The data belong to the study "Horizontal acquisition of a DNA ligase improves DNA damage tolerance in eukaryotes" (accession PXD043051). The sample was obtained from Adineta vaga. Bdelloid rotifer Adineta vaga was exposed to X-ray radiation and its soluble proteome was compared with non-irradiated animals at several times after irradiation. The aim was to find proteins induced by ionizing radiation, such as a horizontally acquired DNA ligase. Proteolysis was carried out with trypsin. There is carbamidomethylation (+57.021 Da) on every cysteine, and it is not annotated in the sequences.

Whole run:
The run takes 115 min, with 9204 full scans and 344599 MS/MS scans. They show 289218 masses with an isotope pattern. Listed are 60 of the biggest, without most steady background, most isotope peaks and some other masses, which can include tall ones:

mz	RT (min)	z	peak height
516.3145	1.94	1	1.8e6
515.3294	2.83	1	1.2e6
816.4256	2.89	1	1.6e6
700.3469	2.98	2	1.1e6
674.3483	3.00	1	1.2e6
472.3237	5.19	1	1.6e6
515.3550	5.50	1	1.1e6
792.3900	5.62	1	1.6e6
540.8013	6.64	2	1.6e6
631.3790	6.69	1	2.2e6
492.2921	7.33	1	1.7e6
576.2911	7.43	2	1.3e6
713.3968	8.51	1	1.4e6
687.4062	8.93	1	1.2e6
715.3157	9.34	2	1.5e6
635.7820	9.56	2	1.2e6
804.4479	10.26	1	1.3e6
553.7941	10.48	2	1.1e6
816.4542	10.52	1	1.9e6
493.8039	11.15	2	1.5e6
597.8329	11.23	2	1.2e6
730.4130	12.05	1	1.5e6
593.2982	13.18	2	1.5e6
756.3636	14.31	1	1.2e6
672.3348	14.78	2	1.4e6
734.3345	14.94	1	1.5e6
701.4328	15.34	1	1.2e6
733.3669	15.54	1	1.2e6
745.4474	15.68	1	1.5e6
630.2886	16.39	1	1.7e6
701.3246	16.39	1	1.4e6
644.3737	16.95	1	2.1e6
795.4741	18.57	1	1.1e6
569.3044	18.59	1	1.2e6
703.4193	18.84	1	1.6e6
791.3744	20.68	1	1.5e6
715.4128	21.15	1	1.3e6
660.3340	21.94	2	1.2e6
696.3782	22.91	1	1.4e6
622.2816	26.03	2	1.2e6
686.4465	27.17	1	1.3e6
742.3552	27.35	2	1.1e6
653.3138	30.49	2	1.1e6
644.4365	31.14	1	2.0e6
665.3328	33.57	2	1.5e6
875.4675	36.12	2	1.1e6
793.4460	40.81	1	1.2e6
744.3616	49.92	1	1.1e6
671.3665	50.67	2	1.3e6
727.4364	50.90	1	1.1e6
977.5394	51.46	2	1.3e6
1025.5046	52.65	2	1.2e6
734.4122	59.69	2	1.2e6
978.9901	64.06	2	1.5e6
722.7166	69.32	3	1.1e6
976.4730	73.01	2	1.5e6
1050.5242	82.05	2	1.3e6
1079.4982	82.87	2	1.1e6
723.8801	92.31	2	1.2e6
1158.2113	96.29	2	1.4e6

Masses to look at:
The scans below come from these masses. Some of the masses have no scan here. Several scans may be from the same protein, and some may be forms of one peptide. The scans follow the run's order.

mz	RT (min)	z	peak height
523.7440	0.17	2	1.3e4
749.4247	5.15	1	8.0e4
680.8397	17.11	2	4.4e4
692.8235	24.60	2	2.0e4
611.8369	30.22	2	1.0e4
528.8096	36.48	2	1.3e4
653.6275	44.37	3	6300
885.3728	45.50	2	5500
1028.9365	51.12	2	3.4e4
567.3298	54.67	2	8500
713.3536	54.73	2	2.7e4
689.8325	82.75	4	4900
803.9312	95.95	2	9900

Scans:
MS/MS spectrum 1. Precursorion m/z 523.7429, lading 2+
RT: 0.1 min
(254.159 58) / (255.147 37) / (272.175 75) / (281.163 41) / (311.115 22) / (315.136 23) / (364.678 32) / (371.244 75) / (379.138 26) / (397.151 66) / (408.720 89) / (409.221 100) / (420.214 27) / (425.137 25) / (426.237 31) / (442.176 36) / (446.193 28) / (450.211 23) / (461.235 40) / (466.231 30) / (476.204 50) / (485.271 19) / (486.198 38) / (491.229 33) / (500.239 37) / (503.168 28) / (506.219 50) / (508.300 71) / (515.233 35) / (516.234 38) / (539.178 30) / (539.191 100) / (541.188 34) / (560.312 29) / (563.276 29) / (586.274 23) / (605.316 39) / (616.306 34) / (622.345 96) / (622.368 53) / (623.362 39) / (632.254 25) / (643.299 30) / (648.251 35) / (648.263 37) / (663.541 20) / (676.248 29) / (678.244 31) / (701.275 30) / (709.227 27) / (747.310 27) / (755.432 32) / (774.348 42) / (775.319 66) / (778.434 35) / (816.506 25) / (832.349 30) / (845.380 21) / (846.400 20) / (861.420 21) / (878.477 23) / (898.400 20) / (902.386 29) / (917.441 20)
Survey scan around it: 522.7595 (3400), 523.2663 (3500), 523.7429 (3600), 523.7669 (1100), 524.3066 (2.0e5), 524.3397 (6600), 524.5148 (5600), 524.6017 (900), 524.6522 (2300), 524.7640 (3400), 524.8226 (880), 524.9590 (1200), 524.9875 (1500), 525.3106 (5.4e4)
Interpretation: DDGHNHVPR
Probability correct: 99%
Source protein: J domain-containing protein (EDS130_LOCUS11802, A0A814K1B5, Adineta ricciae)
Labelled peaks: y5 = 622.345, y7^2 = 408.720, y2 = 272.175, y3 = 371.244, y4 = 508.300, a4 = 397.151, b7 = 775.319, y5-NH3 = 605.316, y2-NH3 = 255.147, parent-NH3^2 = 515.233, a6 = 648.251, y8^2 = 466.231, b5 = 539.178, b6 = 676.248, int. GHNH = 446.193, b4 = 425.137

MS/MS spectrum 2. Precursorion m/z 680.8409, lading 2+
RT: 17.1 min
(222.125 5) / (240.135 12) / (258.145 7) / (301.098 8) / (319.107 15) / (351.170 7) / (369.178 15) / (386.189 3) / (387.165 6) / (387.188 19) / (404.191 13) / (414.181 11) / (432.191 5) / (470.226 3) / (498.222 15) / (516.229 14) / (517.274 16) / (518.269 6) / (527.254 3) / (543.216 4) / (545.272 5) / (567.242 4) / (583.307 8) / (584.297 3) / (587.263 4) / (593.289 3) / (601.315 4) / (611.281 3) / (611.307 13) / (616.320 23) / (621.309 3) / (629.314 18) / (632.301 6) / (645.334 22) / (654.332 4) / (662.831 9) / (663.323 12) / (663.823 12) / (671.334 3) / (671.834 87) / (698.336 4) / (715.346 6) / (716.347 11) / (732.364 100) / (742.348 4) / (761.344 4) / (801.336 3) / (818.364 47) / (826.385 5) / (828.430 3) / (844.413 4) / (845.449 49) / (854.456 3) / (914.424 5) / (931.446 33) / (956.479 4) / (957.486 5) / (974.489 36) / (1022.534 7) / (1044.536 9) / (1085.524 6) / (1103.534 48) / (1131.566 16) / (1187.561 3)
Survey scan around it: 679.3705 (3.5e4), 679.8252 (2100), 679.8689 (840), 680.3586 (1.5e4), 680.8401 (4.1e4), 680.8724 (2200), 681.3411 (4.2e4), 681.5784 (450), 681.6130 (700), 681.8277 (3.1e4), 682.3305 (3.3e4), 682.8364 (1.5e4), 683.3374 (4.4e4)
Interpretation: EKEEIDLNNEK
Probability correct: 85%
Source protein: Thioredoxin domain-containing protein (EDS130_LOCUS32585, A0A815GDY9, Adineta ricciae)
Labelled peaks: y6 = 732.364, parent-H2O^2 = 671.834, y7 = 845.449, y9 = 1103.534, y8 = 974.489, y10^2 = 616.320, b3 = 387.188, b5 = 629.314, b3-H2O = 369.178, b4-H2O = 498.222, b4 = 516.229, b5-H2O = 611.307, b2-H2O = 240.135, b2 = 258.145, y6-NH3 = 715.346, b9 = 1085.524, y8-H2O = 956.479, y7-NH3 = 828.430

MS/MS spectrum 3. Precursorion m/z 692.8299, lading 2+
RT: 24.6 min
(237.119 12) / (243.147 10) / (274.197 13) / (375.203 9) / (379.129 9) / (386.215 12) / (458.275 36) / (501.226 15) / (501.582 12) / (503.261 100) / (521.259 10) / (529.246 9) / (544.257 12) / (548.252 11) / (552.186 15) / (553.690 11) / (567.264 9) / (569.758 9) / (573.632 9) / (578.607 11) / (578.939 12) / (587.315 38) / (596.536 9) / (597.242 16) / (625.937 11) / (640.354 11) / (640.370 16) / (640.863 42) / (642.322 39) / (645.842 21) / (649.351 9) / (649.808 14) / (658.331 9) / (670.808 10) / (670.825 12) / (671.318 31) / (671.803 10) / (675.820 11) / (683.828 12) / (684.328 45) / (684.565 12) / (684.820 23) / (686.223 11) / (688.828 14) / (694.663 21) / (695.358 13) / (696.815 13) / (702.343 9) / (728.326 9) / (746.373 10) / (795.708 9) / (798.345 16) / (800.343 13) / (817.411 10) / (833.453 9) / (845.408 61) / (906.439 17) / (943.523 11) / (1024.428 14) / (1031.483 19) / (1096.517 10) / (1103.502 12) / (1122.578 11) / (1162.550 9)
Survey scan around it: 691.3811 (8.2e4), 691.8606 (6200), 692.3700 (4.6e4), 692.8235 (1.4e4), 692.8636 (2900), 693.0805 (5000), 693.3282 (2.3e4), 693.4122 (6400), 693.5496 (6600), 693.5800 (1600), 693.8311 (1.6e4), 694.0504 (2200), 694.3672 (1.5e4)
Interpretation: YTDFRDEPVSR
Probability correct: 80%
Source protein: NAD(P)(+)--arginine ADP-ribosyltransferase (OXD698_LOCUS41148, A0A820BIV9, Adineta steineri), if the peptide is right
Labelled peaks: y8^2 = 503.261, y5 = 587.315, y4 = 458.275, b6 = 798.345, b8 = 1024.428, y9-NH3 = 1103.502, parent-H2O^2 = 683.828, int. FRDE = 548.252, y6 = 702.343

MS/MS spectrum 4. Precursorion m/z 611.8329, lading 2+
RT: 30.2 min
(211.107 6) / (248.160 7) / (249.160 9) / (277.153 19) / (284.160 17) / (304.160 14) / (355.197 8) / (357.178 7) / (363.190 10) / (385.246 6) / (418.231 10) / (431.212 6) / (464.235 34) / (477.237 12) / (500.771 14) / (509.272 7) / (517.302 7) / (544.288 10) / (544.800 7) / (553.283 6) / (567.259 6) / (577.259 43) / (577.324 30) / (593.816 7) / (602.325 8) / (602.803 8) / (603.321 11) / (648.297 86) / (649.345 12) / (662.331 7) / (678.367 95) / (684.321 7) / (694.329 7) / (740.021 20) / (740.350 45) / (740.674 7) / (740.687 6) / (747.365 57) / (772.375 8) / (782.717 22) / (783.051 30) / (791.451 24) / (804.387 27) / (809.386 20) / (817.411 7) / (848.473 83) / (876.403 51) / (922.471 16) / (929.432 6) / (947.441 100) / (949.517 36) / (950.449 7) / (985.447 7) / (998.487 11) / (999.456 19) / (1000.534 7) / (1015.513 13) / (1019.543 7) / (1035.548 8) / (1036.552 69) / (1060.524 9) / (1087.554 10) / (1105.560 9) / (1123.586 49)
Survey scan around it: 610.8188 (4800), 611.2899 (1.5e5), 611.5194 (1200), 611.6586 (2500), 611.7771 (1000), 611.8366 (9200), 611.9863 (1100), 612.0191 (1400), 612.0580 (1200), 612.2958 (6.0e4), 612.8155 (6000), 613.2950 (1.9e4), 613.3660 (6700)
Interpretation: VSSTGITLTDTK
Probability correct: 99%
Source protein: SH2 domain-containing protein (EDS130_LOCUS5600, A0A813TPA1, Adineta ricciae)
Labelled peaks: y6 = 678.367, y8 = 848.473, y10 = 1036.552, y11 = 1123.586, y9 = 949.517, y4 = 464.235, y5 = 577.324, y7 = 791.451, parent-NH3^2 = 603.321, y3 = 363.190, b4-H2O = 357.178, y2 = 248.160, int. GITL = 385.246, int. TLTD = 431.212
Looks chimeric with: YLAEVATGDER [z=2] - b2 = 277.153, y2 = 304.160, b4 = 477.237, y5 = 577.259, y6 = 648.297, y7 = 747.365, y8 = 876.403, y9 = 947.441, y10 = 1060.524

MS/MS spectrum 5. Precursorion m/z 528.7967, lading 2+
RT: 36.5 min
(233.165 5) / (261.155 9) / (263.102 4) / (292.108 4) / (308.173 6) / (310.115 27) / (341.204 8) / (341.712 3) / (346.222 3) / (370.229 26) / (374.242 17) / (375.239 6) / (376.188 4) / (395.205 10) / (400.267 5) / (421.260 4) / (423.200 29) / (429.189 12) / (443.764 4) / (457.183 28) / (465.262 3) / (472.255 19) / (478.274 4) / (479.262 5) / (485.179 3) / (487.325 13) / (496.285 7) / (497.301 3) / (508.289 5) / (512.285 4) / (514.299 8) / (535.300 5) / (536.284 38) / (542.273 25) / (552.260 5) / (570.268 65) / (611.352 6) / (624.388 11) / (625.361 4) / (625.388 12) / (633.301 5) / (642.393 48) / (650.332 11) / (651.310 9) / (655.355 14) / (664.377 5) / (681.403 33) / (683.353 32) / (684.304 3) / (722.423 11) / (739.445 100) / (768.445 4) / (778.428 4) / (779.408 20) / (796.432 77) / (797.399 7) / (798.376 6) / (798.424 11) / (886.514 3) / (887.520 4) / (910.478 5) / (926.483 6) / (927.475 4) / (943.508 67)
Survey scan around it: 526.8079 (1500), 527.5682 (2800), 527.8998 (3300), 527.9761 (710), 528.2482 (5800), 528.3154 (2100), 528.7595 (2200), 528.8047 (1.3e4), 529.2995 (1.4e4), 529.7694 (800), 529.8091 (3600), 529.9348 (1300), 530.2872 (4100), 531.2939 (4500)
Interpretation: LFDGHILNK
Probability correct: 99%
Source protein: Thioredoxin domain-containing protein (EDS130_LOCUS32585, A0A815GDY9, Adineta ricciae)
Labelled peaks: b7 = 796.432, y8 = 943.508, b5 = 570.268, y6 = 681.403, b6 = 683.353, int. DGHI = 423.200, int. FDGH = 457.183, int. DGH = 310.115, a5 = 542.273, y7-NH3 = 779.408, y8^2 = 472.255, y3 = 374.242, a6 = 655.355, y4 = 487.325, y5 = 624.388, b2 = 261.155, y6^2 = 341.204, y8-NH3 = 926.483, int. GHI = 308.173, y6-NH3 = 664.377, b8 = 910.478, b5-H2O = 552.260, a2 = 233.165, a7 = 768.445, b3 = 376.188, int. HILN = 478.274, int. FD = 263.102, int. GHIL = 421.260, b7-H2O = 778.428

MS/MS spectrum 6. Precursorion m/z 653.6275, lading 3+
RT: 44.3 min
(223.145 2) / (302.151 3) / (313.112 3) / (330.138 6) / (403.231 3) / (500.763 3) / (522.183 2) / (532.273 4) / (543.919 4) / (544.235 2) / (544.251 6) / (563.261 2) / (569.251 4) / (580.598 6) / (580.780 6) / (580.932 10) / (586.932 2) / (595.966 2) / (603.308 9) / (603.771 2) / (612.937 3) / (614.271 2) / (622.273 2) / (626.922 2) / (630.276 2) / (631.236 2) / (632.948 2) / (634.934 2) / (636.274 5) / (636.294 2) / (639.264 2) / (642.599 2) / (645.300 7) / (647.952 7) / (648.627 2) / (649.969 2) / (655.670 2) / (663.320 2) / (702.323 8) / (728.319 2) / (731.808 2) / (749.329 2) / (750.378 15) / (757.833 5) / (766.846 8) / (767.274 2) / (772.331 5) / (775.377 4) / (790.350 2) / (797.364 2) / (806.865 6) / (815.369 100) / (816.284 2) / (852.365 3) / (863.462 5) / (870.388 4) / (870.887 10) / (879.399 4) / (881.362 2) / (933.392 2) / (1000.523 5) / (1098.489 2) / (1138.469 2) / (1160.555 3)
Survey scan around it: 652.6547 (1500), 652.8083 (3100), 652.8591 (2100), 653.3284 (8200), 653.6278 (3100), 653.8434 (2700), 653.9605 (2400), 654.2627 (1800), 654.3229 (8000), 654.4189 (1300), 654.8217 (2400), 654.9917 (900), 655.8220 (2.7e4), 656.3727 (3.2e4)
Interpretation: SNQPENECHIFAEIDR
Probability correct: 99%
Source protein: SH2 domain-containing protein (EDS130_LOCUS5600, A0A813TPA1, Adineta ricciae)
Labelled peaks: y13^2 = 815.369, y6 = 750.378, y14-NH3^2 = 870.887, y5 = 603.308, y12^2 = 766.846, y11^2 = 702.323, parent-NH3^3 = 647.952, y10^2 = 645.300, b3 = 330.138, y13^3+i = 544.251, y9^2 = 580.780, y8 = 1000.523, y12-H2O^2 = 757.833, y7 = 863.462, y4 = 532.273, y14^2 = 879.399, y14-H2O^2 = 870.388, y13^3 = 543.919, y9 = 1160.555, y8^2 = 500.763, b3-NH3 = 313.112, y3 = 403.231, y10-H2O^2 = 636.294, int. PENECH = 767.274

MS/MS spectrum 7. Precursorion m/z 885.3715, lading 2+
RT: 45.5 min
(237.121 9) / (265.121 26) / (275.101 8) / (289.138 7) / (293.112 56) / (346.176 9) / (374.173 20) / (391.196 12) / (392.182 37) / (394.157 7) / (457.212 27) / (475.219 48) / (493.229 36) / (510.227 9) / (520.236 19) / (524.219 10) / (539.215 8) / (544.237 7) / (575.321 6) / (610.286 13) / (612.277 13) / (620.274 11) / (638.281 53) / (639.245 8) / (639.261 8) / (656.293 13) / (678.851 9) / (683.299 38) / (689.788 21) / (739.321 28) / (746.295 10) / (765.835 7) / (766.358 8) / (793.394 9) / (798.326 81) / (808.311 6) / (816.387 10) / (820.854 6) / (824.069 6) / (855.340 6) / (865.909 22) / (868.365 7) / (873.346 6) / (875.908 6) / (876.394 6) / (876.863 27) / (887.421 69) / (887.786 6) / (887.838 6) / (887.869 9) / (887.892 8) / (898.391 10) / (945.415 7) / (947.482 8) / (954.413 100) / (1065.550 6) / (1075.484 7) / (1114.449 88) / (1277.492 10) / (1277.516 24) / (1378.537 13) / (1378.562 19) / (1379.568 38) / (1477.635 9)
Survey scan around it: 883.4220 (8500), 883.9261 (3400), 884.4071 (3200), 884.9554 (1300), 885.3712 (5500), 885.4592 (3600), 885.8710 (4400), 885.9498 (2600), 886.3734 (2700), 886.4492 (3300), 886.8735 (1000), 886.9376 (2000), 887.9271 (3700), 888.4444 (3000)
Interpretation: EYVTYCGVDYETDR
Probability correct: 99%
Source protein: SH2 domain-containing protein (EDS130_LOCUS5600, A0A813TPA1, Adineta ricciae)
Labelled peaks: y8 = 954.413, y9 = 1114.449, y6 = 798.326, b2 = 293.112, b5-H2O = 638.281, b4-H2O = 475.219, b11 = 1379.568, y5 = 683.299, b3 = 392.182, b4 = 493.229, y12^2 = 739.321, parent-NH3^2 = 876.863, a2 = 265.121, y10 = 1277.516, y11^2 = 689.788, b3-H2O = 374.173, y4 = 520.236, y11 = 1378.562, b5 = 656.293, y3 = 391.196, int. VTYC = 524.219, y12 = 1477.635, y10^2 = 639.261, b2-H2O = 275.101, y13^2 = 820.854, b7 = 873.346, b7-H2O = 855.340

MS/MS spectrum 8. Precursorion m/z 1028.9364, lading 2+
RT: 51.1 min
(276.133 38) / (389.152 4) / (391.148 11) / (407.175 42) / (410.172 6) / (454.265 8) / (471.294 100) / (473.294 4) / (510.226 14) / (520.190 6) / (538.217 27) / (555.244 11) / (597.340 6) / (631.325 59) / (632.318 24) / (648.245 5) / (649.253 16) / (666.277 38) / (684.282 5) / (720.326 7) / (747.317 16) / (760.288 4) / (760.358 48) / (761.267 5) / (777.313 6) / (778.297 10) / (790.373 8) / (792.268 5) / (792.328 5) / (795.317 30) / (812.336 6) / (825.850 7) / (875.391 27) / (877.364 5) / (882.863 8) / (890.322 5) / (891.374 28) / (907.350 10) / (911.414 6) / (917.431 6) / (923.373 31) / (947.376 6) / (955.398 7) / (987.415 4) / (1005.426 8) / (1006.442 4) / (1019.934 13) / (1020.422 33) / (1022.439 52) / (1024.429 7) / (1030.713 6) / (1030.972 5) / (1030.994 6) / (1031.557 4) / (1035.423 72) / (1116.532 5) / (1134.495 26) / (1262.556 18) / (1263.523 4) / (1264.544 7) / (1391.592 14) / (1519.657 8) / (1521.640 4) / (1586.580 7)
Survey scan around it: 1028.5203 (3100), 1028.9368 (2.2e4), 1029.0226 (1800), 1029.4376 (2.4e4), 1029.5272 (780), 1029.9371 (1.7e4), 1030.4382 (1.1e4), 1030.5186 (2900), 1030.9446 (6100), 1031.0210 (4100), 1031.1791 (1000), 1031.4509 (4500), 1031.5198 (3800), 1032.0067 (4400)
Interpretation: FQMMQEQVCDECPNIK
Probability correct: 99%
Source protein: J domain-containing protein (EDS130_LOCUS11802, A0A814K1B5, Adineta ricciae)
Labelled peaks: y4 = 471.294, y8 = 1035.423, y5 = 631.325, b8 = 1022.439, y6 = 760.358, b3 = 407.175, b5 = 666.277, b2 = 276.133, parent-NH3^2 = 1020.422, b7 = 923.373, b6 = 795.317, y14^2 = 891.374, y7 = 875.391, b4 = 538.217, y9 = 1134.495, y10 = 1262.556, b5-NH3 = 649.253, y11 = 1391.592, parent-H2O^2 = 1019.934, int. QMM = 391.148, b6-NH3 = 778.297, y12 = 1519.657, y14-NH3^2 = 882.863, y4-NH3 = 454.265, b8-NH3 = 1005.426, y13^2 = 825.850, b12 = 1586.580, y15^2 = 955.398, int. MMQE = 520.190, b6-H2O = 777.313, int. MQE = 389.152

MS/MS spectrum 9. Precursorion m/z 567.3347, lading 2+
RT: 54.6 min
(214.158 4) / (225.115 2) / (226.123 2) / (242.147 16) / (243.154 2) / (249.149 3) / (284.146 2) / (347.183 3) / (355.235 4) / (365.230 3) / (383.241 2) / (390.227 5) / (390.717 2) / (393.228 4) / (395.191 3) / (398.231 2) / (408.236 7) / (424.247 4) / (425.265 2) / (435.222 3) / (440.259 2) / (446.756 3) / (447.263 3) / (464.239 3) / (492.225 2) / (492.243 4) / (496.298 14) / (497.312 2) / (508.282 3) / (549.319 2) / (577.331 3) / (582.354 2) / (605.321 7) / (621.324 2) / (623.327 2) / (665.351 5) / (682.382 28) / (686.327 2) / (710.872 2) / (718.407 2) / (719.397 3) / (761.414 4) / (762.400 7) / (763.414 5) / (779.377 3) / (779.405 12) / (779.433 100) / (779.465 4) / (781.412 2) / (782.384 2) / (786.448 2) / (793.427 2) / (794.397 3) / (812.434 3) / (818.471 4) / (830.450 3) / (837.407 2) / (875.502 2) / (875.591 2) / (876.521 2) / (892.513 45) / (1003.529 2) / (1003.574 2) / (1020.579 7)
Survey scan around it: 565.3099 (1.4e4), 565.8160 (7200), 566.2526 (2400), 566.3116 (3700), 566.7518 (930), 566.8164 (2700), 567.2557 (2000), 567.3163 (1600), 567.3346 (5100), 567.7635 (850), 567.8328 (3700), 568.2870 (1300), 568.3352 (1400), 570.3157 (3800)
Interpretation: no reliable match

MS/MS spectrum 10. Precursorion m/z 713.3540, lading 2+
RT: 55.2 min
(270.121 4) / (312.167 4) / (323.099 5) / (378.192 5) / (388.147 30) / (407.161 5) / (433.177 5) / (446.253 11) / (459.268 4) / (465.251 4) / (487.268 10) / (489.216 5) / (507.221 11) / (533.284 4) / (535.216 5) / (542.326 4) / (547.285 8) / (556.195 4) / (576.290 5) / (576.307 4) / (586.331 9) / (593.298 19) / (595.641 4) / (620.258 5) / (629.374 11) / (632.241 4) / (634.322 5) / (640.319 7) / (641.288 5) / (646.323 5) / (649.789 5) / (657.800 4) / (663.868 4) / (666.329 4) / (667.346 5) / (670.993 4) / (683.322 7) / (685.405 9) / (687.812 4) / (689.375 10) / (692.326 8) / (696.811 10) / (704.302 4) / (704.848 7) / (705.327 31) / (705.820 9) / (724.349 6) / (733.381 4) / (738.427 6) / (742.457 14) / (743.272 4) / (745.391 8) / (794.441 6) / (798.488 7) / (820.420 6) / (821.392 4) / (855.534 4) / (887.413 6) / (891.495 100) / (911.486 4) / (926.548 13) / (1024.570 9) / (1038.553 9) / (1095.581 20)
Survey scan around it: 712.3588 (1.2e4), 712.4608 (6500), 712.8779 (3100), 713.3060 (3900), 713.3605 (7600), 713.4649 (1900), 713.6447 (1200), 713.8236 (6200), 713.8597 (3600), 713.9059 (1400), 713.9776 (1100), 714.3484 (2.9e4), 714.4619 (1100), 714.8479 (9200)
Interpretation: DSQGFPGSYGLAVK
Probability correct: 90%
Source protein: SH2 domain-containing protein (EDS130_LOCUS5600, A0A813TPA1, Adineta ricciae)
Labelled peaks: y9 = 891.495, b4 = 388.147, y11 = 1095.581, y9^2 = 446.253, a5 = 507.221, y10 = 1038.553, parent-NH3^2 = 704.848, y8 = 794.441, b5 = 535.216

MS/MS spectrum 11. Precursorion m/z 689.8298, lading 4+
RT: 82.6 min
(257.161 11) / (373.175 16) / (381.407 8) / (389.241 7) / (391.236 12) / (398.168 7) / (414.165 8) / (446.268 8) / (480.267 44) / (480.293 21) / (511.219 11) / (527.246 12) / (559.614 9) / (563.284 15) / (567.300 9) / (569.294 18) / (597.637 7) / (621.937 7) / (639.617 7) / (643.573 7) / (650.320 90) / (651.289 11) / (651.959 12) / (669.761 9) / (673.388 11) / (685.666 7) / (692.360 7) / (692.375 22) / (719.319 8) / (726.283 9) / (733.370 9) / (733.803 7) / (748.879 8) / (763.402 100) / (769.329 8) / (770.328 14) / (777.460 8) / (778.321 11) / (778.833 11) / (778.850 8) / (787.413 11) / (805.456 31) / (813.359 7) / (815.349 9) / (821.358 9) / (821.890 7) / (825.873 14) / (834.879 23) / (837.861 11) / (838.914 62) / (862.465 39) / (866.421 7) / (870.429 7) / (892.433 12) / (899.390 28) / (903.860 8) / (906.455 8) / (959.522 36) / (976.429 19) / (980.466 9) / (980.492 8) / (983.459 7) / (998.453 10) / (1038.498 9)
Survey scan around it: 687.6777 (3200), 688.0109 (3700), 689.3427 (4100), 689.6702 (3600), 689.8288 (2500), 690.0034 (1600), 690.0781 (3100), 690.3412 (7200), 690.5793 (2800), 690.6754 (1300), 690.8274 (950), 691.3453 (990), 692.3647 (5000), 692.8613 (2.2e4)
Interpretation: not identified

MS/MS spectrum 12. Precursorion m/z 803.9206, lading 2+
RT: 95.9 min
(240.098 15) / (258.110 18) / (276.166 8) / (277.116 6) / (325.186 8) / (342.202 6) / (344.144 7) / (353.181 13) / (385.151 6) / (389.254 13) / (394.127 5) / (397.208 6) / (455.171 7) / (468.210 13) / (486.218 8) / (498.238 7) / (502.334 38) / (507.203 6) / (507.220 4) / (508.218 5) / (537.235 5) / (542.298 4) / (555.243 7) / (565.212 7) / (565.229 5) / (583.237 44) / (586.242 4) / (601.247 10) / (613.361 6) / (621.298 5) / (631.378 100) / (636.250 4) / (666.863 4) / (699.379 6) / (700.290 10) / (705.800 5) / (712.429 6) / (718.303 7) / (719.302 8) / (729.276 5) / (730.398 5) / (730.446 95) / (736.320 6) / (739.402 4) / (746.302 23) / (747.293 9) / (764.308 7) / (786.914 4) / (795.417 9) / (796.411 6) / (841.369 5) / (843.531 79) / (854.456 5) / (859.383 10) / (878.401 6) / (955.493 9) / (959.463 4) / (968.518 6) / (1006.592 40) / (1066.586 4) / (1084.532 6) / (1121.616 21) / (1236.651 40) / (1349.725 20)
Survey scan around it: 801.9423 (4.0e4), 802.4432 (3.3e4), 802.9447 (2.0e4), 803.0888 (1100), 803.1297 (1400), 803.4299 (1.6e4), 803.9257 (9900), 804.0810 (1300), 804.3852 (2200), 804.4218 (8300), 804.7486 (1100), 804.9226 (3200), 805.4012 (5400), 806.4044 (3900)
Interpretation: EQLDDYLVELLTR
Probability correct: 99%
Source protein: UBC core domain-containing protein (EDS130_LOCUS33344, A0A813UVW7, Adineta ricciae)
Labelled peaks: y5 = 631.378, y6 = 730.446, y7 = 843.531, b5-H2O = 583.237, y10 = 1236.651, y8 = 1006.592, y4 = 502.334, b6-H2O = 746.302, y9 = 1121.616, y11 = 1349.725, b2 = 258.110, b2-H2O = 240.098, b3-H2O = 353.181, y3 = 389.254, b4-H2O = 468.210, b5 = 601.247, b7-H2O = 859.383, parent-NH3^2 = 795.417, b6-NH3 = 747.293, y2 = 276.166, b4 = 486.218, b6 = 764.308, int. LDD = 344.144, int. LVE = 342.202, a6 = 736.320, y6-H2O = 712.429, y5-H2O = 613.361, y12-H2O^2 = 730.398, int. DDY = 394.127, y11-NH3^2 = 666.863, y12^2 = 739.402

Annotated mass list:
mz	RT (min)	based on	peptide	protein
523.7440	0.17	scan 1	DDGHNHVPR	J domain-containing protein (A0A814K1B5)
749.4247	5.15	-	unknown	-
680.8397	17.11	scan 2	EKEEIDLNNEK	Thioredoxin domain-containing protein (A0A815GDY9)
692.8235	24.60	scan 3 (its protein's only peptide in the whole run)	YTDFRDEPVSR (uncertain)	NAD(P)(+)--arginine ADP-ribosyltransferase (A0A820BIV9), if the peptide is right (rests on one peptide)
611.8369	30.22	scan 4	VSSTGITLTDTK	SH2 domain-containing protein (A0A813TPA1)
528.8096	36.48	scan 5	LFDGHILNK	Thioredoxin domain-containing protein (A0A815GDY9)
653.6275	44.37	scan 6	SNQPENECHIFAEIDR	SH2 domain-containing protein (A0A813TPA1)
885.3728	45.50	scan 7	EYVTYCGVDYETDR	SH2 domain-containing protein (A0A813TPA1)
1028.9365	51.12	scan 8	FQMMQEQVCDECPNIK	J domain-containing protein (A0A814K1B5)
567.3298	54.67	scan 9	unknown	-
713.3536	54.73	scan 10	DSQGFPGSYGLAVK	SH2 domain-containing protein (A0A813TPA1)
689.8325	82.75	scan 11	unknown	-
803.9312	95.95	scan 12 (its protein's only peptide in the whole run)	EQLDDYLVELLTR	UBC core domain-containing protein (A0A813UVW7) (rests on one peptide)

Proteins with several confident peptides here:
- Scans 1 and 8: 2 peptides of J domain-containing protein (EDS130_LOCUS11802, A0A814K1B5, Adineta ricciae). These scans cover residues 121-129 and 184-199 of its 354 residues.
- Scans 2 and 5: 2 peptides of Thioredoxin domain-containing protein (EDS130_LOCUS32585, A0A815GDY9, Adineta ricciae). These scans cover residues 7-26 of its 173 residues.
- Scans 4, 6, 7 and 10: 4 peptides of SH2 domain-containing protein (EDS130_LOCUS5600, A0A813TPA1, Adineta ricciae). These scans cover residues 912-925, 1070-1081, 1093-1106 and 1137-1152 of its 1173 residues.